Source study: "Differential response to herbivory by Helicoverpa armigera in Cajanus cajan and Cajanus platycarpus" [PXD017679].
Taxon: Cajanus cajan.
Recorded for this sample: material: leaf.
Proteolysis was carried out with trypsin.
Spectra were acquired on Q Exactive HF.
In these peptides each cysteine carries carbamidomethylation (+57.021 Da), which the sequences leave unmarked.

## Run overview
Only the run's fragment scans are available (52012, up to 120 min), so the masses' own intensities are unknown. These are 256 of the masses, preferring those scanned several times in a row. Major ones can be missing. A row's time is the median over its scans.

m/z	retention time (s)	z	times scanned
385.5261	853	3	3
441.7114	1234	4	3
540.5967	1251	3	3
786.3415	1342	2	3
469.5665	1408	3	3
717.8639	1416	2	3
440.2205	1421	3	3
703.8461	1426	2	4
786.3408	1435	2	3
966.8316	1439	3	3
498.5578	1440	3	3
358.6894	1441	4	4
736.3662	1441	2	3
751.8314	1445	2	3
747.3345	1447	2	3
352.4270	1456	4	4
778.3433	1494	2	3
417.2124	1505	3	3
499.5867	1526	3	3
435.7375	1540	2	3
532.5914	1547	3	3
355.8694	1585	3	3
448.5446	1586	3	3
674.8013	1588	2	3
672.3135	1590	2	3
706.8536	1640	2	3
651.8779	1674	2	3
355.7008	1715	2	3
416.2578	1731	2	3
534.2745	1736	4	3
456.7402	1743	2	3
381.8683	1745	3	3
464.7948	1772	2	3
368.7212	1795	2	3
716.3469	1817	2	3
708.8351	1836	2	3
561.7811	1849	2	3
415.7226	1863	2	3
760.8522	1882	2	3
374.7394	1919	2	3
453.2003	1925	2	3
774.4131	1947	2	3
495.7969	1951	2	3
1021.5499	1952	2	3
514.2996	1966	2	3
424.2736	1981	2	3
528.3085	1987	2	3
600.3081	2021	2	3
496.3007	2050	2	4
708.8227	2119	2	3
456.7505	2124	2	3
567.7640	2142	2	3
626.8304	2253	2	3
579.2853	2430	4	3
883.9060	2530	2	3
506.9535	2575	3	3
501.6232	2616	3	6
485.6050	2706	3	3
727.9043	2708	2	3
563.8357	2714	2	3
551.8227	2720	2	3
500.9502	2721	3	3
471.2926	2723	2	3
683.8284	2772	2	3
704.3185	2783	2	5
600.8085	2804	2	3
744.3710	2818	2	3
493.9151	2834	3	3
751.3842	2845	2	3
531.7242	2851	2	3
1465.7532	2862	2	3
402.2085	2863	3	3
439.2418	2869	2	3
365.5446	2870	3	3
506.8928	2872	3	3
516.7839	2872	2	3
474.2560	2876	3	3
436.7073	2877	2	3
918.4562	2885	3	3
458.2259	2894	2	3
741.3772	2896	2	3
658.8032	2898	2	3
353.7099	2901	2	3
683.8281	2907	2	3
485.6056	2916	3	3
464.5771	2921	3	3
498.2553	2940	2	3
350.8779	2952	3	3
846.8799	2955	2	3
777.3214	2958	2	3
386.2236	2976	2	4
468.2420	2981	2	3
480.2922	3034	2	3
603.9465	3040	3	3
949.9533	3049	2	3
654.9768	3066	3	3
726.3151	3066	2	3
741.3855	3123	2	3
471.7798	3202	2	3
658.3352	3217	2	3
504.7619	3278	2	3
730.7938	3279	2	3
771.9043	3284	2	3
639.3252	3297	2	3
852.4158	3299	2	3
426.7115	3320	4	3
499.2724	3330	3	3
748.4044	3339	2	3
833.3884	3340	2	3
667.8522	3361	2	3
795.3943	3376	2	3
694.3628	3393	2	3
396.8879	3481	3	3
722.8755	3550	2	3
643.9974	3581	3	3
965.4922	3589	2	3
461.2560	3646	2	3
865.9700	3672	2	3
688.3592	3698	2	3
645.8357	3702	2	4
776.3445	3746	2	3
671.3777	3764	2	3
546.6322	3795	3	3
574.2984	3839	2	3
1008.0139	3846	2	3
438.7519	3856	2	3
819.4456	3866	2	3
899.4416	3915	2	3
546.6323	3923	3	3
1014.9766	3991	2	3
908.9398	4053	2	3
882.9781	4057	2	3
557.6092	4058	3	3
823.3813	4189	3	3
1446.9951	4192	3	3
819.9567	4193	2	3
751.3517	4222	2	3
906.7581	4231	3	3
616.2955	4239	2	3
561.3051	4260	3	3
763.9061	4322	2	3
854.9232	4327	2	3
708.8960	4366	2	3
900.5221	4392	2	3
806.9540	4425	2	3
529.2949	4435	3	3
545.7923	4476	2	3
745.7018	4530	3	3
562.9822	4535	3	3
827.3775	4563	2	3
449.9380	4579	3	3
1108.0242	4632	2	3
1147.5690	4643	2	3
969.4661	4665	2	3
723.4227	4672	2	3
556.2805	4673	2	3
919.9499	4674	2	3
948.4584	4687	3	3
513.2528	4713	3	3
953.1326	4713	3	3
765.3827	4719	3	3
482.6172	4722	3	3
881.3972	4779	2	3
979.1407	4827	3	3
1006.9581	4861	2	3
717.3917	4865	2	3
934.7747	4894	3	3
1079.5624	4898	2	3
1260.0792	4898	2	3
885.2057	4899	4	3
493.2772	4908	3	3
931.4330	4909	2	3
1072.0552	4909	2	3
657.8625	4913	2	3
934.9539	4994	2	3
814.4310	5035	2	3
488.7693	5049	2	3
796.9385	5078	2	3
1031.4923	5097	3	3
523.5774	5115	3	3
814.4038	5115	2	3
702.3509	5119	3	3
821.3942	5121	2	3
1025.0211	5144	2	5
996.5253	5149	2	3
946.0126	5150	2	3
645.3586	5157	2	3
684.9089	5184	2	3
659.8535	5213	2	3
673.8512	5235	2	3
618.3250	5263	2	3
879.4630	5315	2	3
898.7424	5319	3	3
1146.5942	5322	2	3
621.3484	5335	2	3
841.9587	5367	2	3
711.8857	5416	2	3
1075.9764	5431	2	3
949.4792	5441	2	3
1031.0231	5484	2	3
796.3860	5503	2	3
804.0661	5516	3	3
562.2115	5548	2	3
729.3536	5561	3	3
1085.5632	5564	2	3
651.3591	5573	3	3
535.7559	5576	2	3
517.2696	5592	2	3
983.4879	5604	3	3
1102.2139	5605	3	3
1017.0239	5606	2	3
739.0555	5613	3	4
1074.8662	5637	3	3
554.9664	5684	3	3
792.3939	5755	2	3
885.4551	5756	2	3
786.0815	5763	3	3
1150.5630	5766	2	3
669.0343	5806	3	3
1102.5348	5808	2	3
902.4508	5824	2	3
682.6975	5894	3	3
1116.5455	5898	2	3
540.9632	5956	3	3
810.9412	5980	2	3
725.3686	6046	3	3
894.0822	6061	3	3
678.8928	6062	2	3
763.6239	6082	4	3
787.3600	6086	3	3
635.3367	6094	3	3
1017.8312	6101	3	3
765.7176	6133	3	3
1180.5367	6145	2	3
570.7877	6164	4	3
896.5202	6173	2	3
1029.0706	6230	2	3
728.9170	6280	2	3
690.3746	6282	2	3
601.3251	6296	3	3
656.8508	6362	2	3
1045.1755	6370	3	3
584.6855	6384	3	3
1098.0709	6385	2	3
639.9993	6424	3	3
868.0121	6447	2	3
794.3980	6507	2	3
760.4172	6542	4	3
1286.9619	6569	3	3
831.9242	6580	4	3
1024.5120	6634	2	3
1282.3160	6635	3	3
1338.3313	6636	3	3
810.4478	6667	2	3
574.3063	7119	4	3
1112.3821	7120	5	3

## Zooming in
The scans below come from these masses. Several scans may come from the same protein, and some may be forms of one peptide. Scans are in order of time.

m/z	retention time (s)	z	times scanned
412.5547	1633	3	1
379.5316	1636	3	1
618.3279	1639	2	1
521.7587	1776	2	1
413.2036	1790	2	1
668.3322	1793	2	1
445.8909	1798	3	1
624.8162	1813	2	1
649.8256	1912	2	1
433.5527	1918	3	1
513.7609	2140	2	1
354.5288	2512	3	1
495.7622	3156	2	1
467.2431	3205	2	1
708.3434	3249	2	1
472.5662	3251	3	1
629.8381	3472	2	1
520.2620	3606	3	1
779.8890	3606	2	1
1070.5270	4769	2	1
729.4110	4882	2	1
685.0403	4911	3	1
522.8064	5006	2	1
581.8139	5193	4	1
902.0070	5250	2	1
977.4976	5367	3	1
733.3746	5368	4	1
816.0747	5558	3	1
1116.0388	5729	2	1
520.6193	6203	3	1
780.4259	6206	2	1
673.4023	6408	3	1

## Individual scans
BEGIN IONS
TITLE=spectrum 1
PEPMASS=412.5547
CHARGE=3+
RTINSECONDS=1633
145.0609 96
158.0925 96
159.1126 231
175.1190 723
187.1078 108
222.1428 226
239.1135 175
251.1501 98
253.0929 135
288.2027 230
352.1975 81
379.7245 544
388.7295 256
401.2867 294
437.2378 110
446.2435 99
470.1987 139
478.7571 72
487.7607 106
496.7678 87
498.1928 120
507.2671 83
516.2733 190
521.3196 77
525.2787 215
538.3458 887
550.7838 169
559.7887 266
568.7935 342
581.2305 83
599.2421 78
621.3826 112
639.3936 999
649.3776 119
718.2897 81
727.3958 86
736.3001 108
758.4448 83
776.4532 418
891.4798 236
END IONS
Peptide call: VSGTDHTHILR (confidence 0.99)
Source protein: Sucrose synthase (KK1_027196, A0A151S836)
Peaks accounted for: {"int. SG": 145.0609, "y1-NH3": 158.0925, "a2": 159.1126, "y1": 175.1190, "b2": 187.1078, "int. HT": 239.1135, "int. HI": 251.1501, "int. DH": 253.0929, "y2": 288.2027, "int. THI": 352.1975, "y6-H2O++": 379.7245, "y6++": 388.7295, "y3": 401.2867, "y7-H2O++": 437.2378, "y7++": 446.2435, "y8-H2O++": 487.7607, "y8++": 496.7678, "y9-H2O++": 516.2733, "y4-NH3": 521.3196, "y9++": 525.2787, "y4": 538.3458, "y10-H2O++": 559.7887, "y10++": 568.7935, "y5-H2O": 621.3826, "y5": 639.3936, "y6-H2O": 758.4448, "y6": 776.4532, "y7": 891.4798}

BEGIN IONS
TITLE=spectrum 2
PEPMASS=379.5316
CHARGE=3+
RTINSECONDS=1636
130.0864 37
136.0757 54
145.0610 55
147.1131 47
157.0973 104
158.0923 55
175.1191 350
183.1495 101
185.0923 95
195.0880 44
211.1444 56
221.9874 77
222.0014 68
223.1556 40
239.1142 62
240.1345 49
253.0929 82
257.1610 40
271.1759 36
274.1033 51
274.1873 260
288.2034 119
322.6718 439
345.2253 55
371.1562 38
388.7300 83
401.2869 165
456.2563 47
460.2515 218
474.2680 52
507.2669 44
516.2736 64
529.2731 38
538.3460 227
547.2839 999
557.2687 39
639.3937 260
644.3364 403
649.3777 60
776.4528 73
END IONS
Compared with scan 1, the neutral mass is about 99.07 Da lighter. The peaks in common include scan 1's y1, y2, y3, y4, y5, y6 and y6++.
Peptide call: SGTDHTHILR (confidence 0.99)
Source protein: Sucrose synthase (KK1_027196, A0A151S836)
Peaks accounted for: {"b2": 145.0610, "y1-NH3": 158.0923, "y1": 175.1191, "y2-NH3": 271.1759, "int. GTD": 274.1033, "y2": 288.2034, "y6++": 388.7300, "y3": 401.2869, "y9-H2O++": 516.2736, "y4": 538.3460, "y5": 639.3937, "y6": 776.4528}

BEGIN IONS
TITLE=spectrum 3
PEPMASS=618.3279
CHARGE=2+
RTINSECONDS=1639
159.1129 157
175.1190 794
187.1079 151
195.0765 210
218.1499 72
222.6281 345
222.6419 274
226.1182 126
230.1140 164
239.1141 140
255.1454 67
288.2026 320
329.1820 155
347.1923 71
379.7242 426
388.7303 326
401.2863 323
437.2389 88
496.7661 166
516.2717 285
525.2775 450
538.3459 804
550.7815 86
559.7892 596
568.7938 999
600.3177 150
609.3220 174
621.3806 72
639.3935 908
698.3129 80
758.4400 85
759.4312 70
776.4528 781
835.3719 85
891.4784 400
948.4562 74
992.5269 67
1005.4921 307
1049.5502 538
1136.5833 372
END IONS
Same neutral mass as scan 1, in a different charge state and at about the same time. Recurring here: scan 1's y4, y5, y6, y6++, y7, y8++, y9++ and y10++.
Peptide call: VSGTDHTHILR (confidence 0.99)
Source protein: Sucrose synthase (KK1_027196, A0A151S836)
Peaks accounted for: {"a2": 159.1129, "y1": 175.1190, "b2": 187.1079, "b3-H2O": 226.1182, "int. HT": 239.1141, "y2": 288.2026, "y6-H2O++": 379.7242, "y6++": 388.7303, "y3": 401.2863, "y7-H2O++": 437.2389, "y8++": 496.7661, "y9-H2O++": 516.2717, "y9++": 525.2775, "y4": 538.3459, "y10-H2O++": 559.7892, "y10++": 568.7938, "p-H2O++": 609.3220, "y5-H2O": 621.3806, "y5": 639.3935, "b7": 698.3129, "y6-H2O": 758.4400, "y6-NH3": 759.4312, "y6": 776.4528, "b8": 835.3719, "y7": 891.4784, "b9": 948.4562, "y8": 992.5269, "y9": 1049.5502, "y10": 1136.5833}

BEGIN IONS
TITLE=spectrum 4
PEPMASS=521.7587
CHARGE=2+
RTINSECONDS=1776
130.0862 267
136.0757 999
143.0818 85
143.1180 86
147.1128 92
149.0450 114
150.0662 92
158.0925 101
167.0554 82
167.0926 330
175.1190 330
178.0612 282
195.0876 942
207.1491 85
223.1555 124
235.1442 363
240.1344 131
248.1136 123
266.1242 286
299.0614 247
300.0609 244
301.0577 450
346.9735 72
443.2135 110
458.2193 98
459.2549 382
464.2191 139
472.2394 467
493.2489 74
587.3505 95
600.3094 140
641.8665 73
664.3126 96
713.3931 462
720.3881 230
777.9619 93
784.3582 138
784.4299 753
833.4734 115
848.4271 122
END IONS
Peptide call: GHALM[+15.9949]LNDR (confidence 0.99)
Source protein: Sucrose synthase (KK1_027196, A0A151S836)
Peaks accounted for: {"y1-NH3": 158.0925, "a2": 167.0926, "y1": 175.1190, "b2": 195.0876, "b3-H2O": 248.1136, "b3": 266.1242, "y8++": 493.2489, "y5-CH4SO": 600.3094, "y5": 664.3126, "y6-CH4SO": 713.3931, "y7-CH4SO": 784.4299, "y7": 848.4271}

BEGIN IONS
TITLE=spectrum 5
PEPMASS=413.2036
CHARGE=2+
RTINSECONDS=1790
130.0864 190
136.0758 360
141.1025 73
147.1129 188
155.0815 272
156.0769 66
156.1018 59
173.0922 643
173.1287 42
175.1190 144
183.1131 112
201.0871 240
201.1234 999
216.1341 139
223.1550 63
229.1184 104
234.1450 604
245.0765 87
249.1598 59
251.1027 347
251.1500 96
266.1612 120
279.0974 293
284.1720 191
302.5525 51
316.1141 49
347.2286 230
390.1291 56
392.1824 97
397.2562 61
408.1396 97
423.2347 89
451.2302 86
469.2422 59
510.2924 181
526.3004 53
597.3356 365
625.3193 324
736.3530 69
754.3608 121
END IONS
Peptide call: AEDYLSK (confidence 0.99)
Source protein: Sucrose synthase (KK1_027196, A0A151S836)
Peaks accounted for: {"y1-NH3": 130.0864, "Y immonium": 136.0758, "y1": 147.1129, "a2": 173.0922, "int. LS-CO": 173.1287, "int. LS-H2O": 183.1131, "b2": 201.0871, "int. LS": 201.1234, "y2-H2O": 216.1341, "y2": 234.1450, "int. ED": 245.0765, "int. DY-CO": 251.1027, "int. DY": 279.0974, "b3": 316.1141, "y3": 347.2286, "int. EDY-H2O": 390.1291, "int. DYL": 392.1824, "int. EDY": 408.1396, "y4": 510.2924, "y5": 625.3193, "y6-H2O": 736.3530, "y6": 754.3608}

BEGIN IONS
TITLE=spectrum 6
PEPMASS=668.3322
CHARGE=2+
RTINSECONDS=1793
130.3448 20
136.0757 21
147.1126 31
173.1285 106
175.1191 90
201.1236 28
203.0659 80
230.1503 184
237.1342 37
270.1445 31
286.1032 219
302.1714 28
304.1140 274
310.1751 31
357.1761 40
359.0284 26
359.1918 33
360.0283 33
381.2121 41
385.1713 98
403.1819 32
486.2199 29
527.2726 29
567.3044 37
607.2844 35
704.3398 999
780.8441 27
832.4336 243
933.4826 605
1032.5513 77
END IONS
Peptide call: SDTVTKPTEAMR (confidence 0.99)
Source protein: low-specificity L-threonine aldolase (KK1_035835, A0A151RJJ0)
Peaks accounted for: {"int. TV-CO": 173.1285, "y1": 175.1191, "int. TV": 201.1236, "b2": 203.0659, "int. TK": 230.1503, "b3-H2O": 286.1032, "int. TVT": 302.1714, "b3": 304.1140, "b4-H2O": 385.1713, "b4": 403.1819, "b5-H2O": 486.2199, "y10++": 567.3044, "y5": 607.2844, "y6": 704.3398, "y7": 832.4336, "y8": 933.4826, "y9": 1032.5513}

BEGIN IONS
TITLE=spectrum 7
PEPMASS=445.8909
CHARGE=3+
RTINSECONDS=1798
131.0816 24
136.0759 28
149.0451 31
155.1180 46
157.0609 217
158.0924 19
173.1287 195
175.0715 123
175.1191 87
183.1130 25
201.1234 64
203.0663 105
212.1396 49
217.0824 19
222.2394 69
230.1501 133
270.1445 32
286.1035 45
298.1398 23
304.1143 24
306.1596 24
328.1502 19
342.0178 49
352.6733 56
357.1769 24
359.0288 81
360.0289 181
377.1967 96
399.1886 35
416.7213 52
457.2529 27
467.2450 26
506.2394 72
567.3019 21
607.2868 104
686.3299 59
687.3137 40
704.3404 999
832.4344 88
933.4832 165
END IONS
The same neutral mass as scan 6, at another charge and at about the same time. The peaks in common include that scan's b2, b3, y1, y5, y6, y7, y8 and y10++.
Peptide call: SDTVTKPTEAMR (confidence 0.99)
Source protein: low-specificity L-threonine aldolase (KK1_035835, A0A151RJJ0)
Peaks accounted for: {"y1-NH3": 158.0924, "int. TV-CO": 173.1287, "a2": 175.0715, "y1": 175.1191, "int. TV-H2O": 183.1130, "int. TV": 201.1234, "b2": 203.0663, "int. TK-H2O": 212.1396, "int. DT": 217.0824, "int. TK": 230.1501, "b3-H2O": 286.1035, "b3": 304.1143, "y2": 306.1596, "int. PTE": 328.1502, "y6++": 352.6733, "y3": 377.1967, "int. PTEA": 399.1886, "y7++": 416.7213, "y8++": 467.2450, "y4": 506.2394, "y10++": 567.3019, "y5": 607.2868, "y6-H2O": 686.3299, "y6-NH3": 687.3137, "y6": 704.3404, "y7": 832.4344, "y8": 933.4832}

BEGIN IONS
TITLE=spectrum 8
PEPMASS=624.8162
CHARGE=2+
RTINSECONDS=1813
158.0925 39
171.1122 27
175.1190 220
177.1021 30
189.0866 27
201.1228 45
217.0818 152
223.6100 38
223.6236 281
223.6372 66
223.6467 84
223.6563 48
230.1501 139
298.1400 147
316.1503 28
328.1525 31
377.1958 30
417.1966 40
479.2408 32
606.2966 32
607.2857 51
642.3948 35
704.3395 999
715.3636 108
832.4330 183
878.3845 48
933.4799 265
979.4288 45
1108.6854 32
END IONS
Against scan 6, the neutral mass is about 87.03 Da lighter. Recurring here: that scan's y1, y5, y6, y7 and y8. Moved by the same mass: that scan's b3 to 217.0818 (b2 here), b4 to 316.1503 (b3 here).
Peptide call: DTVTKPTEAMR (confidence 0.99)
Source protein: low-specificity L-threonine aldolase (KK1_035835, A0A151RJJ0)
Peaks accounted for: {"y1-NH3": 158.0925, "y1": 175.1190, "a2": 189.0866, "int. TV": 201.1228, "b2": 217.0818, "int. TK": 230.1501, "b3-H2O": 298.1400, "b3": 316.1503, "int. PTE": 328.1525, "y3": 377.1958, "b4": 417.1966, "y5": 607.2857, "y6": 704.3395, "y7": 832.4330, "y8": 933.4799}

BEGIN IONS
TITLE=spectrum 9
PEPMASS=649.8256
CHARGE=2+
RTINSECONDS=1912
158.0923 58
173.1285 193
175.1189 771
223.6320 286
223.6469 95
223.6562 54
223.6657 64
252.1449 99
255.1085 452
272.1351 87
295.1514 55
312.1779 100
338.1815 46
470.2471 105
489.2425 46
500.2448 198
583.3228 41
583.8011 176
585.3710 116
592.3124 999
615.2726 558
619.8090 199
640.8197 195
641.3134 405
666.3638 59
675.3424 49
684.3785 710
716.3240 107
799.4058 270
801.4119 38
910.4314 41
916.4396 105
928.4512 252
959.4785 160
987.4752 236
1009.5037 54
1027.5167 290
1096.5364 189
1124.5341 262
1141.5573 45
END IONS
Peptide call: DRVEDTLSAHR (confidence 0.99)
Source protein: Sucrose synthase (KK1_027196, A0A151S836)
Peaks accounted for: {"y1-NH3": 158.0923, "y1": 175.1189, "b2-NH3": 255.1085, "b2": 272.1351, "y2-NH3": 295.1514, "y2": 312.1779, "y4": 470.2471, "b4": 500.2448, "y10-NH3++": 583.8011, "y10++": 592.3124, "b5": 615.2726, "p-H2O++": 640.8197, "p-NH3++": 641.3134, "y6-H2O": 666.3638, "y6": 684.3785, "b6": 716.3240, "y7": 799.4058, "y8-H2O": 910.4314, "b8": 916.4396, "y8": 928.4512, "a9": 959.4785, "b9": 987.4752, "y9-H2O": 1009.5037, "y9": 1027.5167, "a10": 1096.5364, "b10": 1124.5341}

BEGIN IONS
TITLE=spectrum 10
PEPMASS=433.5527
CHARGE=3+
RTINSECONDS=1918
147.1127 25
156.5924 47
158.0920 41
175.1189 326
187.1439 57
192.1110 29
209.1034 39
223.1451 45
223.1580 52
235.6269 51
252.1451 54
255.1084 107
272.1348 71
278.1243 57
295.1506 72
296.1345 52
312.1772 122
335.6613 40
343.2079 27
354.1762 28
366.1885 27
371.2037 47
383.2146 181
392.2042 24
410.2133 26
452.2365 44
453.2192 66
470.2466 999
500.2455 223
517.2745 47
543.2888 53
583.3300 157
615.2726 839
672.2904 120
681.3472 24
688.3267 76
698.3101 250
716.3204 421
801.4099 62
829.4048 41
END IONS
The same neutral mass as scan 9, at another charge and at about the same time. The peaks in common include that scan's b2, b4, b5, b6, y1, y2 and y4.
Peptide call: DRVEDTLSAHR (confidence 0.99)
Source protein: Sucrose synthase (KK1_027196, A0A151S836)
Peaks accounted for: {"y2++": 156.5924, "y1-NH3": 158.0920, "y1": 175.1189, "y3++": 192.1110, "int. AH": 209.1034, "y4++": 235.6269, "b2-NH3": 255.1084, "b2": 272.1348, "int. SAH-H2O": 278.1243, "y2-NH3": 295.1506, "int. SAH": 296.1345, "y2": 312.1772, "a3": 343.2079, "b3-NH3": 354.1762, "y3-NH3": 366.1885, "b3": 371.2037, "y3": 383.2146, "y4-H2O": 452.2365, "y4-NH3": 453.2192, "y4": 470.2466, "b4": 500.2455, "y5": 583.3300, "b5": 615.2726, "a6": 688.3267, "b6-H2O": 698.3101, "b6": 716.3204, "a7": 801.4099, "b7": 829.4048}

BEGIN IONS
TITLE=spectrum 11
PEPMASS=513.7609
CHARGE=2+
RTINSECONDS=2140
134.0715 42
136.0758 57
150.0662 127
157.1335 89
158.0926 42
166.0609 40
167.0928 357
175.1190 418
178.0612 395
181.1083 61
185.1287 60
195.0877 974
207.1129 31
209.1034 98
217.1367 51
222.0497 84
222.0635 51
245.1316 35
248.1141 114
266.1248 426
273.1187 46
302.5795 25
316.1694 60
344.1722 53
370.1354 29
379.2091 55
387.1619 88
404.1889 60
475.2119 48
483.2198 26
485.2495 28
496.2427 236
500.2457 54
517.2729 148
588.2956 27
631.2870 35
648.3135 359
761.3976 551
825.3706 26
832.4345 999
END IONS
Relative to scan 4, this peptide measures about 16.00 Da lighter. Recurring here: that scan's b2, b3 and y1. Shifted by that mass, divided by the ion's charge: that scan's y5 to 648.3135, y7 to 832.4345, y8++ to 485.2495.
Peptide call: GHALMLNDR (confidence 0.99)
Source protein: Sucrose synthase (KK1_027196, A0A151S836)
Peaks accounted for: {"int. AL-CO": 157.1335, "y1-NH3": 158.0926, "a2": 167.0928, "y1": 175.1190, "int. HA-CO": 181.1083, "int. AL": 185.1287, "b2": 195.0877, "int. HA": 209.1034, "int. LM-CO": 217.1367, "int. LM": 245.1316, "b3-H2O": 248.1141, "b3": 266.1248, "y2-NH3": 273.1187, "int. ALM": 316.1694, "b4": 379.2091, "y3-NH3": 387.1619, "y3": 404.1889, "y8++": 485.2495, "y4-NH3": 500.2457, "y4": 517.2729, "y5-NH3": 631.2870, "y5": 648.3135, "y6": 761.3976, "y7": 832.4345}

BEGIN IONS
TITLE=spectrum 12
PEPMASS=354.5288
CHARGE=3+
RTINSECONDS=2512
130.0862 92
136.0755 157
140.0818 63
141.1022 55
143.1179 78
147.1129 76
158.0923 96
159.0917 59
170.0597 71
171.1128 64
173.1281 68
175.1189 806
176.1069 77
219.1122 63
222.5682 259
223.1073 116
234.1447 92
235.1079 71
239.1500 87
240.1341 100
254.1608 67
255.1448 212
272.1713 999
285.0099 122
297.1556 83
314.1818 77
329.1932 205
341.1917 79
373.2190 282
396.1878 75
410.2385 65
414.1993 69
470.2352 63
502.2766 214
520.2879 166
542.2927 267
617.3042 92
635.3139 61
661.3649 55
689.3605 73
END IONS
Peptide call: KQGLDFTPR (confidence 0.99)
Source protein: Sucrose synthase (KK1_027196, A0A151S836)
Peaks accounted for: {"int. GL-CO": 143.1179, "y1-NH3": 158.0923, "int. GL": 171.1128, "y1": 175.1189, "b2-H2O": 239.1500, "b2-NH3": 240.1341, "y2-H2O": 254.1608, "y2-NH3": 255.1448, "y2": 272.1713, "b3-NH3": 297.1556, "b3": 314.1818, "y3": 373.2190, "b4-NH3": 410.2385, "int. QGLD": 414.1993, "y4-H2O": 502.2766, "y4": 520.2879, "b5": 542.2927, "y5-H2O": 617.3042, "y5": 635.3139, "a6": 661.3649, "b6": 689.3605}

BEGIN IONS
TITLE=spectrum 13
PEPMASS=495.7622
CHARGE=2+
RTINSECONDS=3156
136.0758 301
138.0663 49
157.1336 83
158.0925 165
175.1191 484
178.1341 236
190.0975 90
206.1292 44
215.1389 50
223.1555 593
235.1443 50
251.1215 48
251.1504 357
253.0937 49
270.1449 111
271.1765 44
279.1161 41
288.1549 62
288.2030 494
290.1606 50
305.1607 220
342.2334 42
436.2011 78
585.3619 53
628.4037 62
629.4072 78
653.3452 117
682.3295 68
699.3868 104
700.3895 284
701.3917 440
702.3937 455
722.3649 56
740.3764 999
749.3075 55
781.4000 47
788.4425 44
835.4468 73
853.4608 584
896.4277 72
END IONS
Peptide call: HLSSIMFR (confidence 0.99)
Source protein: Sucrose synthase (KK1_027196, A0A151S836)
Peaks accounted for: {"y1-NH3": 158.0925, "y1": 175.1191, "a2": 223.1555, "int. MF-CO": 251.1215, "b2": 251.1504, "int. LSS-H2O": 270.1449, "int. MF": 279.1161, "int. LSS": 288.1549, "y2-NH3": 305.1607, "y3-NH3": 436.2011, "y5": 653.3452, "y6-H2O": 722.3649, "y6": 740.3764, "y7-H2O": 835.4468, "y7": 853.4608}

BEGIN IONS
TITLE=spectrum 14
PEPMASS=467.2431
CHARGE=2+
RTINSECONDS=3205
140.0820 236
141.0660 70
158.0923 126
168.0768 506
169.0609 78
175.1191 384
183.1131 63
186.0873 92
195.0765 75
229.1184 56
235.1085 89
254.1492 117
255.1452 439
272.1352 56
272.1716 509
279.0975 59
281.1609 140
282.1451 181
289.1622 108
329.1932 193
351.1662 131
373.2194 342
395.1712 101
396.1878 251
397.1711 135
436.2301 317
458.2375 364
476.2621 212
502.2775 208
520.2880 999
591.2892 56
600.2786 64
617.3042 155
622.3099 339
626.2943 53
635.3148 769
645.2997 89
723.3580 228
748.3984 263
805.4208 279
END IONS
Compared with scan 12, the neutral mass is about 128.09 Da lighter. The peaks in common include that scan's y1, y2, y3, y4 and y5. Shifted by that mass: that scan's b3 to 186.0873 (b2 here).
Peptide call: QGLDFTPR (confidence 0.99)
Source protein: Sucrose synthase (KK1_027196, A0A151S836)
Peaks accounted for: {"a2": 158.0923, "b2-H2O": 168.0768, "b2-NH3": 169.0609, "y1": 175.1191, "b2": 186.0873, "int. LD": 229.1184, "y2-NH3": 255.1452, "y2": 272.1716, "b3-H2O": 281.1609, "b3-NH3": 282.1451, "y3": 373.2194, "b4-H2O": 396.1878, "b4-NH3": 397.1711, "p-H2O++": 458.2375, "y4-H2O": 502.2775, "y4": 520.2880, "y5-H2O": 617.3042, "y5": 635.3148, "y6": 748.3984, "y7": 805.4208}

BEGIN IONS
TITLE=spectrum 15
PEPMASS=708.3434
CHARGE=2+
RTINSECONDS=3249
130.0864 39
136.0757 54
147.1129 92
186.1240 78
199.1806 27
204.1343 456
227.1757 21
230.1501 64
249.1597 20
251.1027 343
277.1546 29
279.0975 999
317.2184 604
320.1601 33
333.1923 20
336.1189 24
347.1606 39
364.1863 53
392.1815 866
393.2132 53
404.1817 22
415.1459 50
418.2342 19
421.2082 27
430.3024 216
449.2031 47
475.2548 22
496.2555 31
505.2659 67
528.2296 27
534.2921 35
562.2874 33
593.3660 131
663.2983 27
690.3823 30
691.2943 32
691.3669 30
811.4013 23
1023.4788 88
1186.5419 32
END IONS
Peptide call: TKYPDSDLYWK (confidence 0.75); else TKYPDSDIYWK (confidence 0.15)
Source protein: Sucrose synthase (KK1_027196, A0A151S836)
Peaks accounted for (top candidate): {"y1-NH3": 130.0864, "Y immonium": 136.0757, "y1": 147.1129, "b2": 230.1501, "y2": 333.1923, "b3": 393.2132, "b7++": 404.1817, "y3": 496.2555, "y6": 811.4013, "y8": 1023.4788, "y9": 1186.5419}

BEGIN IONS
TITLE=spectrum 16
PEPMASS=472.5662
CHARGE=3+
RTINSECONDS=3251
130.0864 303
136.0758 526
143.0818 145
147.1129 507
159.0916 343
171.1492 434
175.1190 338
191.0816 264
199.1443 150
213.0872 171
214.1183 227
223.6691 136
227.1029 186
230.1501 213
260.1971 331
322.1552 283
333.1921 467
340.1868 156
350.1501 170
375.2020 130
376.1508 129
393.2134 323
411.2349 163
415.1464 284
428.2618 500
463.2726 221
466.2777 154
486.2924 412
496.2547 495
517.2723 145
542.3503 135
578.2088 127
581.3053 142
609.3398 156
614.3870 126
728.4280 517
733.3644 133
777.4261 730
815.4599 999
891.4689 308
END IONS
Peptide call: TKYPDSDLYWK (confidence 0.80); else TKYPDSDIYWK (confidence 0.15)
Source protein: Sucrose synthase (KK1_027196, A0A151S836)
Peaks accounted for (top candidate): {"y1-NH3": 130.0864, "Y immonium": 136.0758, "y1": 147.1129, "W immonium": 159.0916, "b2": 230.1501, "y2": 333.1921, "b3-H2O": 375.2020, "int. YPD": 376.1508, "b3": 393.2134, "int. PDSD": 415.1464, "y3": 496.2547, "y4": 609.3398}

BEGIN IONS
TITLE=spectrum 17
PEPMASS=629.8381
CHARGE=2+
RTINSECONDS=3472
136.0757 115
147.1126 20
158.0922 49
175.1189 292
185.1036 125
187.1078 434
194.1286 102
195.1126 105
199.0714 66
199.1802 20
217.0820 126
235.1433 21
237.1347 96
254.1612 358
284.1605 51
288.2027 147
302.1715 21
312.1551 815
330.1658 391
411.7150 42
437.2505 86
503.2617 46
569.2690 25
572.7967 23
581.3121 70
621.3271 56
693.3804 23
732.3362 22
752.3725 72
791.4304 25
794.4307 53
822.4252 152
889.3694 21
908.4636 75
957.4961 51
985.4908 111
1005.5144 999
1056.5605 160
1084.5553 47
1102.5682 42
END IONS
Peptide call: PRPGVWEYVR (confidence 0.99)
Source protein: Sucrose synthase (KK1_027196, A0A151S836)
Peaks accounted for: {"Y immonium": 136.0757, "y1-NH3": 158.0922, "y1": 175.1189, "b2-NH3": 237.1347, "b2": 254.1612, "b7++": 411.7150, "y3": 437.2505, "y8++": 503.2617, "int. PGVWE": 569.2690, "y9-NH3++": 572.7967, "y9++": 581.3121, "p-NH3++": 621.3271, "b6": 693.3804, "int. PGVWEY": 732.3362, "y5": 752.3725, "a7": 794.4307, "b7": 822.4252, "y7": 908.4636, "a8": 957.4961, "b8": 985.4908, "y8": 1005.5144, "a9": 1056.5605, "b9": 1084.5553}

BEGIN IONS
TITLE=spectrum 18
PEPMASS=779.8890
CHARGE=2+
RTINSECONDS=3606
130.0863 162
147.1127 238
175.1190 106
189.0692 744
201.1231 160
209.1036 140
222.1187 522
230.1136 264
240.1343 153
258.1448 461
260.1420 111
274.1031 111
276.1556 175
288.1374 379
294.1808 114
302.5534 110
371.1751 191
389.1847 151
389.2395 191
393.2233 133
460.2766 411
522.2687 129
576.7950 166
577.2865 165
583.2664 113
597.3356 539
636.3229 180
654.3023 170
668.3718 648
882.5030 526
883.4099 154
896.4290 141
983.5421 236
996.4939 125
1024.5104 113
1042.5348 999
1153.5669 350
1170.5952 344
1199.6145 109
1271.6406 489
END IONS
Peptide call: MGVTQCTIAHALEK (confidence 0.99)
Source protein: Sucrose synthase (KK1_027196, A0A151S836)
Peaks accounted for: {"y1-NH3": 130.0863, "y1": 147.1127, "b2": 189.0692, "int. VT": 201.1231, "int. AH": 209.1036, "int. TQ": 230.1136, "y2-H2O": 258.1448, "a3": 260.1420, "y2": 276.1556, "b3": 288.1374, "b4-H2O": 371.1751, "b4": 389.1847, "y3": 389.2395, "int. IAHA": 393.2233, "y4": 460.2766, "y10-H2O++": 576.7950, "y10-NH3++": 577.2865, "y5": 597.3356, "y11++": 636.3229, "y6": 668.3718, "y8": 882.5030, "y9": 1042.5348, "y10-NH3": 1153.5669, "y10": 1170.5952, "y11": 1271.6406}

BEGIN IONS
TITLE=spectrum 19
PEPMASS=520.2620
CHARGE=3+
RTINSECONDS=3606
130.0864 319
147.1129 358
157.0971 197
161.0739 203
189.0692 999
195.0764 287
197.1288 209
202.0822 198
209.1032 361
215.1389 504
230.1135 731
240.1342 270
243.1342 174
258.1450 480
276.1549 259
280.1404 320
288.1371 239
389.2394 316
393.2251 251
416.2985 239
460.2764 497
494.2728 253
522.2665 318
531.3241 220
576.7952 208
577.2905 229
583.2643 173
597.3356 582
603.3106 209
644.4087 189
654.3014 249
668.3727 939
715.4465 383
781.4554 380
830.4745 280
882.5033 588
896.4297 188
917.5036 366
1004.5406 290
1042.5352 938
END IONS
Same neutral mass as scan 18, in a different charge state and at about the same time. Recurring here: that scan's y1, y2, y3, y4, y5, y6, y8 and y9.
Peptide call: MGVTQCTIAHALEK (confidence 0.99)
Source protein: Sucrose synthase (KK1_027196, A0A151S836)
Peaks accounted for: {"y1-NH3": 130.0864, "y1": 147.1129, "int. GV": 157.0971, "a2": 161.0739, "b2": 189.0692, "int. TI-H2O": 197.1288, "int. AH": 209.1032, "int. TI": 215.1389, "int. TQ": 230.1135, "int. LE": 243.1342, "y2-H2O": 258.1450, "y2": 276.1549, "int. AHA": 280.1404, "b3": 288.1371, "y3": 389.2394, "int. IAHA": 393.2251, "y4": 460.2764, "y10-H2O++": 576.7952, "y10-NH3++": 577.2905, "y5": 597.3356, "y6": 668.3727, "y7": 781.4554, "y8": 882.5033, "y9": 1042.5352}

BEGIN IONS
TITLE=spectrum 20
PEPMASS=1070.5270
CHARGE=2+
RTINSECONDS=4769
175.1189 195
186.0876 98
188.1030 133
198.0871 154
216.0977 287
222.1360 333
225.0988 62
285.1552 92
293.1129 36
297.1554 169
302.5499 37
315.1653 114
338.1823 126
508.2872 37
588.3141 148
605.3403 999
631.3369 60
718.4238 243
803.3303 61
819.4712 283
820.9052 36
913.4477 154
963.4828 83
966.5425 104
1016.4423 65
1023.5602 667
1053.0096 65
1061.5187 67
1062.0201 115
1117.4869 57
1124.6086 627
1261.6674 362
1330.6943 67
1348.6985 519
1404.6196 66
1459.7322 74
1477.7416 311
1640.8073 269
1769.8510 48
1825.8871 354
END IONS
Peptide call: NTVGQYESHTGFTLPGLYR (confidence 0.99)
Source protein: Sucrose synthase (KK1_027196, A0A151S836)
Peaks accounted for: {"y1": 175.1189, "int. GQ": 186.0876, "a2": 188.1030, "b2-H2O": 198.0871, "b2": 216.0977, "int. SH": 225.0988, "int. VGQ": 285.1552, "int. YE": 293.1129, "b3-H2O": 297.1554, "b3": 315.1653, "y2": 338.1823, "y4": 508.2872, "y5-NH3": 588.3141, "y5": 605.3403, "y11++": 631.3369, "y6": 718.4238, "y7": 819.4712, "y14++": 820.9052, "y16++": 913.4477, "y8": 966.5425, "b9": 1016.4423, "y9": 1023.5602, "p-H2O++": 1061.5187, "p-NH3++": 1062.0201, "b10": 1117.4869, "y10": 1124.6086, "y11": 1261.6674, "y12-H2O": 1330.6943, "y12": 1348.6985, "b13-H2O": 1404.6196, "y13-H2O": 1459.7322, "y13": 1477.7416, "y14": 1640.8073, "y16": 1825.8871}

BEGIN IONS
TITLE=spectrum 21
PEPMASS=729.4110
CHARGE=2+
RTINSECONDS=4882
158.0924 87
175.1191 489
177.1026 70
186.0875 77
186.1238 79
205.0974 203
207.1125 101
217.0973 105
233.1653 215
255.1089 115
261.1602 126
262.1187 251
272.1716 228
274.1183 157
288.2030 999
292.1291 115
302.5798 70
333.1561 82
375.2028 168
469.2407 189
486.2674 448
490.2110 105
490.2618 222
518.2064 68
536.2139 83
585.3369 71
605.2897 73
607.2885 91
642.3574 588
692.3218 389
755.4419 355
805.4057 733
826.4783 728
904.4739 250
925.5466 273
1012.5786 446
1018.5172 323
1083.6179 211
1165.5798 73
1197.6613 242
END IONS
Peptide call: IFNASVALGVPVDR (confidence 0.99)
Source protein: low-specificity L-threonine aldolase (KK1_035835, A0A151RJJ0)
Peaks accounted for: {"y1-NH3": 158.0924, "y1": 175.1191, "int. NA": 186.0875, "a2": 233.1653, "b2": 261.1602, "int. FN": 262.1187, "int. FNA": 333.1561, "b3": 375.2028, "y4-NH3": 469.2407, "y4": 486.2674, "y5": 585.3369, "y6": 642.3574, "y7": 755.4419, "y8": 826.4783, "y9": 925.5466, "y10": 1012.5786, "y11": 1083.6179, "y12": 1197.6613}

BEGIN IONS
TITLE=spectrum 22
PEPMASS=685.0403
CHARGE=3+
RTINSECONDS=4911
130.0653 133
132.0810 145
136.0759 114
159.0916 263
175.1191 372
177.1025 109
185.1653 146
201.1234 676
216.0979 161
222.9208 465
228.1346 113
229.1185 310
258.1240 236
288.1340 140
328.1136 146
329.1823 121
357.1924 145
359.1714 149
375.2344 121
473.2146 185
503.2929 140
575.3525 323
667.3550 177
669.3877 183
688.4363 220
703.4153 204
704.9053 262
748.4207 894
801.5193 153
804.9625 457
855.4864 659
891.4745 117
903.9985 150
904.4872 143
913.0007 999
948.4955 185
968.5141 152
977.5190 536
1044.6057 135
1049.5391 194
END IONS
Peptide call: VEDTLSAHRNELISLLSR (confidence 0.99)
Source protein: Sucrose synthase (KK1_027196, A0A151S836)
Peaks accounted for: {"y1": 175.1191, "a2": 201.1234, "b2": 229.1185, "y3": 375.2344, "y5": 575.3525, "y11++": 669.3877, "y6": 688.4363, "y12++": 704.9053, "y13++": 748.4207, "y7": 801.5193, "y14++": 804.9625, "y15++": 855.4864, "y16-H2O++": 903.9985, "y16-NH3++": 904.4872, "y16++": 913.0007, "y17-H2O++": 968.5141, "y17++": 977.5190, "y9": 1044.6057}

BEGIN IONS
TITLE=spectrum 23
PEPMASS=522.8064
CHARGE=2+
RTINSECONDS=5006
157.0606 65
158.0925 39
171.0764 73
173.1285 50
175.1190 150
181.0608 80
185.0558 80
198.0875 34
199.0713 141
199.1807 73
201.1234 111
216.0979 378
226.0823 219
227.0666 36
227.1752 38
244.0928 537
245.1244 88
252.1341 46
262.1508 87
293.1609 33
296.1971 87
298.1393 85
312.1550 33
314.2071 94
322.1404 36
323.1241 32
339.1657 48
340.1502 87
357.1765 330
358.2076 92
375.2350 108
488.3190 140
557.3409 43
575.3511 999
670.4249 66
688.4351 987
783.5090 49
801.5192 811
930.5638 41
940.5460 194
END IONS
Compared with scan 22, the neutral mass is about 1008.50 Da lighter. The peaks in common include that scan's y1, y3, y5, y6 and y7.
Peptide call: NELISLLSR (confidence 0.99)
Source protein: Sucrose synthase (KK1_027196, A0A151S836)
Peaks accounted for: {"y1-NH3": 158.0925, "int. IS-CO": 173.1285, "y1": 175.1190, "int. LI-CO": 199.1807, "int. IS": 201.1234, "a2": 216.0979, "b2-H2O": 226.0823, "b2-NH3": 227.0666, "int. LI": 227.1752, "b2": 244.0928, "y2-NH3": 245.1244, "y2": 262.1508, "int. LIS-H2O": 296.1971, "int. LIS": 314.2071, "b3-H2O": 339.1657, "b3-NH3": 340.1502, "b3": 357.1765, "y3-NH3": 358.2076, "y3": 375.2350, "y4": 488.3190, "y5-H2O": 557.3409, "y5": 575.3511, "y6-H2O": 670.4249, "y6": 688.4351, "y7-H2O": 783.5090, "y7": 801.5192, "y8": 930.5638}

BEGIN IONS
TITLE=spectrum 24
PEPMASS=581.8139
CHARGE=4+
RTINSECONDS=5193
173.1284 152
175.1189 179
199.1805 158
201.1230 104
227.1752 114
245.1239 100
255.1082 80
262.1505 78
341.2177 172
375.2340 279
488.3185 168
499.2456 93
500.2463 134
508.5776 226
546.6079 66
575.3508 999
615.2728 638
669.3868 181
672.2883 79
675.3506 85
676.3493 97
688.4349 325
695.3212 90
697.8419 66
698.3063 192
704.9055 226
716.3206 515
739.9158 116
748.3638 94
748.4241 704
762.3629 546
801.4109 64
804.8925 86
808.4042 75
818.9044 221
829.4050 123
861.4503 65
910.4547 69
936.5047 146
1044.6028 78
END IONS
Compared with scan 22, this peptide measures about 271.13 Da heavier. The peaks in common include scan 22's y1, y3, y5, y6, y9, y11++, y12++ and y13++. Shifted by that mass: that scan's b2 to 500.2463 (b4 here).
Peptide call: DRVEDTLSAHRNELISLLSR (confidence 0.99)
Source protein: Sucrose synthase (KK1_027196, A0A151S836)
Peaks accounted for: {"int. LS-CO": 173.1284, "y1": 175.1189, "int. LI-CO": 199.1805, "int. LS": 201.1230, "int. LI": 227.1752, "y2-NH3": 245.1239, "b2-NH3": 255.1082, "y2": 262.1505, "y3": 375.2340, "y4": 488.3185, "b4": 500.2463, "b13+++": 508.5776, "y5": 575.3508, "b5": 615.2728, "y11++": 669.3868, "y6": 688.4349, "b12++": 697.8419, "b6-H2O": 698.3063, "y12++": 704.9055, "b6": 716.3206, "y13++": 748.4241, "b13++": 762.3629, "a7": 801.4109, "b14++": 818.9044, "b7": 829.4050, "b16-NH3++": 910.4547, "y9": 1044.6028}

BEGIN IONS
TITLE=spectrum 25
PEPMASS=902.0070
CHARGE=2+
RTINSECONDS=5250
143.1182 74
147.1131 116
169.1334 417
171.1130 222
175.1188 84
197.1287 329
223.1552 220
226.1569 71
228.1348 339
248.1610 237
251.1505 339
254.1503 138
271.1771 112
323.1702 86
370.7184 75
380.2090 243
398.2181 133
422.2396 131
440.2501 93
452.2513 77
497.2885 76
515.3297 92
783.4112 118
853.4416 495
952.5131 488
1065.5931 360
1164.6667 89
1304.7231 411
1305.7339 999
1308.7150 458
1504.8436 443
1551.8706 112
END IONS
Peptide call: GLGAPVGSVIVGSNSFITK (confidence 0.99)
Source protein: low-specificity L-threonine aldolase (KK1_035835, A0A151RJJ0)
Peaks accounted for: {"a2": 143.1182, "y1": 147.1131, "int. PV-CO": 169.1334, "b2": 171.1130, "int. PV": 197.1287, "b3": 228.1348, "y2": 248.1610, "int. PVG": 254.1503, "int. PVGSV": 440.2501, "y8": 853.4416, "y9": 952.5131, "y10": 1065.5931, "y11": 1164.6667, "y13": 1308.7150, "y15": 1504.8436}

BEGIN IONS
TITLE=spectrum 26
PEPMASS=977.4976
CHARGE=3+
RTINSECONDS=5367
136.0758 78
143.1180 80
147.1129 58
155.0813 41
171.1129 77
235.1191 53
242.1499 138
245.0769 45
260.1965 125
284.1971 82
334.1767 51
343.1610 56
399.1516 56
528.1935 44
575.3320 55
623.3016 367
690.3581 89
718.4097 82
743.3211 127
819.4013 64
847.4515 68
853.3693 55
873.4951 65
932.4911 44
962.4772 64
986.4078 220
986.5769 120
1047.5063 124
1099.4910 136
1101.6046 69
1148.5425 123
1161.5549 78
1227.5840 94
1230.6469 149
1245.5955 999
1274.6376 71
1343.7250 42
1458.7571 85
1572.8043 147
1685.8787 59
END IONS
Peptide call: GILQPHNLIDELDNIPGEDESKQDLK (confidence 0.99)
Source protein: Sucrose synthase (KK1_027196, A0A151S836)
Peaks accounted for: {"a2": 143.1180, "y1": 147.1129, "int. PG": 155.0813, "b2": 171.1129, "int. PH": 235.1191, "int. LQ": 242.1499, "int. DE": 245.0769, "y2": 260.1965, "b3": 284.1971, "int. LDN": 343.1610, "int. PGED": 399.1516, "int. PGEDE": 528.1935, "int. PHNLI": 575.3320, "y11++": 623.3016, "int. PHNLID": 690.3581, "y6": 718.4097, "y7": 847.4515, "b8": 873.4951, "y8": 962.4772, "b9": 986.5769, "b10": 1101.6046, "y10": 1148.5425, "y11-H2O": 1227.5840, "b11": 1230.6469, "y11": 1245.5955, "b12": 1343.7250, "b13": 1458.7571, "b14": 1572.8043, "b15": 1685.8787}

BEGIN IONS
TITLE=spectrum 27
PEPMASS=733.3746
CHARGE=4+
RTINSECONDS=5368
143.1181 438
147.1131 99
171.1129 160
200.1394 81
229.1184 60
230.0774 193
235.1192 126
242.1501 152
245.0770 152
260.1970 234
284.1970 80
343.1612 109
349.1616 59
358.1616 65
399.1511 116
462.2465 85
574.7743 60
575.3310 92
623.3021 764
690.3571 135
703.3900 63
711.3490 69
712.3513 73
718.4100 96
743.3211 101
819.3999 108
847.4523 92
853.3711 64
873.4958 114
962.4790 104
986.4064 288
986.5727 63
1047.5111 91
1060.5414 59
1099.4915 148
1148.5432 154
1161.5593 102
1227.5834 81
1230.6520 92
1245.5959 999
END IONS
The same neutral mass as scan 26, at another charge and at about the same time. The peaks in common include that scan's y1, y2, y6, y7, y8, y10, y11 and y11++.
Peptide call: GILQPHNLIDELDNIPGEDESKQDLK (confidence 0.90)
Source protein: Sucrose synthase (KK1_027196, A0A151S836)
Peaks accounted for: {"a2": 143.1181, "y1": 147.1131, "b2": 171.1129, "int. ID": 229.1184, "int. DN": 230.0774, "int. PH": 235.1192, "int. LQ": 242.1501, "int. DE": 245.0770, "y2": 260.1970, "b3": 284.1970, "int. LDN": 343.1612, "int. PHN": 349.1616, "int. IDE": 358.1616, "int. PGED": 399.1511, "int. PHNL": 462.2465, "y10++": 574.7743, "int. PHNLI": 575.3310, "y11++": 623.3021, "int. PHNLID": 690.3571, "y6": 718.4100, "y7": 847.4523, "b8": 873.4958, "y8": 962.4790, "b9": 986.5727, "y10": 1148.5432, "y11-H2O": 1227.5834, "b11": 1230.6520, "y11": 1245.5959}

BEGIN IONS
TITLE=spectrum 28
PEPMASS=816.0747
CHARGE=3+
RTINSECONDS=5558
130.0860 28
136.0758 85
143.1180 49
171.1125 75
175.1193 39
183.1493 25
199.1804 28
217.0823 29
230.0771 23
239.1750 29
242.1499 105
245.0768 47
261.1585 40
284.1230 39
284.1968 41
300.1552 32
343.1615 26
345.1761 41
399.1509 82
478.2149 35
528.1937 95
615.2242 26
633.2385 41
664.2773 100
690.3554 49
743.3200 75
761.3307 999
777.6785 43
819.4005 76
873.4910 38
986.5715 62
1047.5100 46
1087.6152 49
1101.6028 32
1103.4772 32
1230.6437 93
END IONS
Relative to scan 27, the neutral mass is about 484.27 Da lighter. Shared peaks include scan 27's b2, b3, b8, b9 and b11. Shifted by that mass: that scan's y8 to 478.2149 (y4 here), y10 to 664.2773 (y6 here), y11 to 761.3307 (y7 here).
Peptide call: GILQPHNLIDELDNIPGEDESK (confidence 0.90)
Source protein: Sucrose synthase (KK1_027196, A0A151S836)
Peaks accounted for: {"y1-NH3": 130.0860, "a2": 143.1180, "b2": 171.1125, "int. ES": 217.0823, "int. DN": 230.0771, "int. LQ": 242.1499, "int. DE": 245.0768, "int. PGE": 284.1230, "b3": 284.1968, "int. LDN": 343.1615, "y3-H2O": 345.1761, "int. PGED": 399.1509, "y4": 478.2149, "int. PGEDE": 528.1937, "int. PGEDES": 615.2242, "y6": 664.2773, "int. PHNLID": 690.3554, "y7-H2O": 743.3200, "y7": 761.3307, "b8": 873.4910, "b9": 986.5715, "b10": 1101.6028, "y10": 1103.4772, "b11": 1230.6437}

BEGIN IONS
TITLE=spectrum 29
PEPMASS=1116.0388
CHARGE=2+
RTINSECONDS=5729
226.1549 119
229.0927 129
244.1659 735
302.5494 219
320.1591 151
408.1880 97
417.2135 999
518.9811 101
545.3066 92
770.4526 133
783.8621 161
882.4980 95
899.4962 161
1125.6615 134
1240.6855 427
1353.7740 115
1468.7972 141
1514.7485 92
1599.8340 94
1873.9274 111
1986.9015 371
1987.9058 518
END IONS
Peptide call: NNEDGTMDIDLIEAAIRDPK as its M+1 isotope (confidence 0.90)
Source protein: low-specificity L-threonine aldolase (KK1_035835, A0A151RJJ0)
Peaks accounted for: {"y2-H2O": 226.1549, "b2": 229.0927, "y2": 244.1659, "y7": 770.4526, "y8": 899.4962, "y10": 1125.6615, "y11": 1240.6855, "y12": 1353.7740, "y13": 1468.7972, "y14": 1599.8340, "b18": 1986.9015, "b18 isotope": 1987.9058}

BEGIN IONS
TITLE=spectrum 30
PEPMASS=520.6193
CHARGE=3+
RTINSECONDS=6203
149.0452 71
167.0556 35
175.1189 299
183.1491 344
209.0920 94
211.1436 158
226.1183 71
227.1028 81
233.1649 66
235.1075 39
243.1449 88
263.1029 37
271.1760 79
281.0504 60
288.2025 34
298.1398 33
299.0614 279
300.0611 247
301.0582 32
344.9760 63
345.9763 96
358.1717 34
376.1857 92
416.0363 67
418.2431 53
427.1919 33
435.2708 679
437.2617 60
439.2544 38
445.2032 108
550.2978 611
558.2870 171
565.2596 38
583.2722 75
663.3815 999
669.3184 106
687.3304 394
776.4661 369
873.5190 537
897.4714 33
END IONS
Peptide call: NKDSLEPLLDFLR (confidence 0.99)
Source protein: Sucrose synthase (KK1_027196, A0A151S836)
Peaks accounted for: {"y1": 175.1189, "int. PL-CO": 183.1491, "int. EP-H2O": 209.0920, "int. PL": 211.1436, "b2-NH3": 226.1183, "int. EP": 227.1028, "int. DF-CO": 235.1075, "b2": 243.1449, "int. DF": 263.1029, "y2-NH3": 271.1760, "y2": 288.2025, "b3": 358.1717, "int. LDF": 376.1857, "y3-NH3": 418.2431, "b4-H2O": 427.1919, "y3": 435.2708, "y7++": 437.2617, "int. PLLD": 439.2544, "b4": 445.2032, "y4": 550.2978, "b5": 558.2870, "y5": 663.3815, "b6-H2O": 669.3184, "b6": 687.3304, "y6": 776.4661, "y7": 873.5190, "b8": 897.4714}

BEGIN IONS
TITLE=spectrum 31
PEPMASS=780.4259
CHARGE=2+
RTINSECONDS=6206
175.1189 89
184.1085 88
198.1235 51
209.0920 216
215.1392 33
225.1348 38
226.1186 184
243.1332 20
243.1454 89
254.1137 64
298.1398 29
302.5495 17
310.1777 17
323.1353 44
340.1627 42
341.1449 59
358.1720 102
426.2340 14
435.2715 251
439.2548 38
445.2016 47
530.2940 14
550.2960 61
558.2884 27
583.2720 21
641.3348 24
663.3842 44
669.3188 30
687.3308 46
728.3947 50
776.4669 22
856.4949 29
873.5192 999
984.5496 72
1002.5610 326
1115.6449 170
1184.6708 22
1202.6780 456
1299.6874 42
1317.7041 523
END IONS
The same neutral mass as scan 30, in a different charge state and at about the same time. The peaks in common include that scan's b5, b6, y1, y3, y4, y5, y6 and y7.
Peptide call: NKDSLEPLLDFLR (confidence 0.99)
Source protein: Sucrose synthase (KK1_027196, A0A151S836)
Peaks accounted for: {"y1": 175.1189, "int. LE-CO": 215.1392, "b2-H2O": 225.1348, "b2-NH3": 226.1186, "int. LE": 243.1332, "b2": 243.1454, "b3-H2O": 340.1627, "b3-NH3": 341.1449, "b3": 358.1720, "y3": 435.2715, "int. PLLD": 439.2548, "b4": 445.2016, "a5": 530.2940, "y4": 550.2960, "b5": 558.2884, "y5": 663.3842, "b6-H2O": 669.3188, "b6": 687.3308, "y6": 776.4669, "y7-NH3": 856.4949, "y7": 873.5192, "y8-H2O": 984.5496, "y8": 1002.5610, "y9": 1115.6449, "y10-H2O": 1184.6708, "y10": 1202.6780, "y11-H2O": 1299.6874, "y11": 1317.7041}

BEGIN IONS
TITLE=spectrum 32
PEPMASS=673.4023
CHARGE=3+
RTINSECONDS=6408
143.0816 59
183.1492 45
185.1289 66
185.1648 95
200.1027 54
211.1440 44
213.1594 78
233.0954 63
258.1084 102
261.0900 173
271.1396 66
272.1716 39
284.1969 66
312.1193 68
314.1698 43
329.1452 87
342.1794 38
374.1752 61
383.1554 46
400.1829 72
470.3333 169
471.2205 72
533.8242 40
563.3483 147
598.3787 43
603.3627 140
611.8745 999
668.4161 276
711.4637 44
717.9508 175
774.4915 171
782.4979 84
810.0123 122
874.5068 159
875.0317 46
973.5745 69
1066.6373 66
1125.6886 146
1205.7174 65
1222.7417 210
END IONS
Peptide call: AAQEAIVLPPFVAIAVRPR (confidence 0.99)
Source protein: Sucrose synthase (KK1_027196, A0A151S836)
Peaks accounted for: {"b2": 143.0816, "int. LP-CO": 183.1492, "int. AI": 185.1289, "int. IV-CO": 185.1648, "int. AQ": 200.1027, "int. LP": 211.1440, "int. IV": 213.1594, "int. QE": 258.1084, "b3": 271.1396, "y2": 272.1716, "int. AIV": 284.1969, "int. EAI": 314.1698, "int. AQE": 329.1452, "int. PPF": 342.1794, "b4-NH3": 383.1554, "b4": 400.1829, "b5": 471.2205, "y10++": 563.3483, "y5": 598.3787, "y11-NH3++": 603.3627, "y11++": 611.8745, "y12++": 668.4161, "y6": 711.4637, "y13++": 717.9508, "y14++": 774.4915, "y7": 782.4979, "y15++": 810.0123, "y10": 1125.6886, "y11-NH3": 1205.7174, "y11": 1222.7417}

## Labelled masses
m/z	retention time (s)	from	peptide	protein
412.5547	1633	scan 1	VSGTDHTHILR	Sucrose synthase (A0A151S836)
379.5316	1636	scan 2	SGTDHTHILR	Sucrose synthase (A0A151S836)
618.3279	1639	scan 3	VSGTDHTHILR	Sucrose synthase (A0A151S836)
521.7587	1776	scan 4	GHALM[+15.9949]LNDR	Sucrose synthase (A0A151S836)
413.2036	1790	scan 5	AEDYLSK	Sucrose synthase (A0A151S836)
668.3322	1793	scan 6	SDTVTKPTEAMR	low-specificity L-threonine aldolase (A0A151RJJ0)
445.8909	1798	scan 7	SDTVTKPTEAMR	low-specificity L-threonine aldolase (A0A151RJJ0)
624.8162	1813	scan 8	DTVTKPTEAMR	low-specificity L-threonine aldolase (A0A151RJJ0)
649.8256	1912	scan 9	DRVEDTLSAHR	Sucrose synthase (A0A151S836)
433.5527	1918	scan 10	DRVEDTLSAHR	Sucrose synthase (A0A151S836)
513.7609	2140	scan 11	GHALMLNDR	Sucrose synthase (A0A151S836)
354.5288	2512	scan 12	KQGLDFTPR	Sucrose synthase (A0A151S836)
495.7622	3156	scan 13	HLSSIMFR	Sucrose synthase (A0A151S836)
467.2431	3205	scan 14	QGLDFTPR	Sucrose synthase (A0A151S836)
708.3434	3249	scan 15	TKYPDSDLYWK (I or L uncertain)	Sucrose synthase (A0A151S836)
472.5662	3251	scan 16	TKYPDSDLYWK (I or L uncertain)	Sucrose synthase (A0A151S836)
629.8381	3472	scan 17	PRPGVWEYVR	Sucrose synthase (A0A151S836)
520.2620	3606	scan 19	MGVTQCTIAHALEK	Sucrose synthase (A0A151S836)
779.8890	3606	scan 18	MGVTQCTIAHALEK	Sucrose synthase (A0A151S836)
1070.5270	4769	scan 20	NTVGQYESHTGFTLPGLYR	Sucrose synthase (A0A151S836)
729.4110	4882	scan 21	IFNASVALGVPVDR	low-specificity L-threonine aldolase (A0A151RJJ0)
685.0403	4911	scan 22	VEDTLSAHRNELISLLSR	Sucrose synthase (A0A151S836)
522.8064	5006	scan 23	NELISLLSR	Sucrose synthase (A0A151S836)
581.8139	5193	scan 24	DRVEDTLSAHRNELISLLSR	Sucrose synthase (A0A151S836)
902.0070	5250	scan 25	GLGAPVGSVIVGSNSFITK	low-specificity L-threonine aldolase (A0A151RJJ0)
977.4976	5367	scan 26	GILQPHNLIDELDNIPGEDESKQDLK	Sucrose synthase (A0A151S836)
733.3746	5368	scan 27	GILQPHNLIDELDNIPGEDESKQDLK	Sucrose synthase (A0A151S836)
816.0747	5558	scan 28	GILQPHNLIDELDNIPGEDESK	Sucrose synthase (A0A151S836)
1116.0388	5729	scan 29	NNEDGTMDIDLIEAAIRDPK as its M+1 isotope	low-specificity L-threonine aldolase (A0A151RJJ0)
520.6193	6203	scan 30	NKDSLEPLLDFLR	Sucrose synthase (A0A151S836)
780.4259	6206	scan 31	NKDSLEPLLDFLR	Sucrose synthase (A0A151S836)
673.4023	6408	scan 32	AAQEAIVLPPFVAIAVRPR	Sucrose synthase (A0A151S836)

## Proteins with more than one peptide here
- Scans 1, 2, 3, 4, 5, 9, 10, 11, 12, 13, 14, 15, 16, 17, 18, 19, 20, 22, 23, 24, 26, 27, 28, 30, 31 and 32: 19 peptides of Sucrose synthase (KK1_027196, A0A151S836). These scans cover residues 15-34, 41-66, 76-102, 166-186, 192-200, 214-220, 326-334, 357-367, 430-454 and 492-510 of its 835 residues.
- Scans 6, 7, 8, 21, 25 and 29: 5 peptides of low-specificity L-threonine aldolase (KK1_035835, A0A151RJJ0). These scans cover residues 10-21, 110-129, 180-193 and 208-226 of its 352 residues.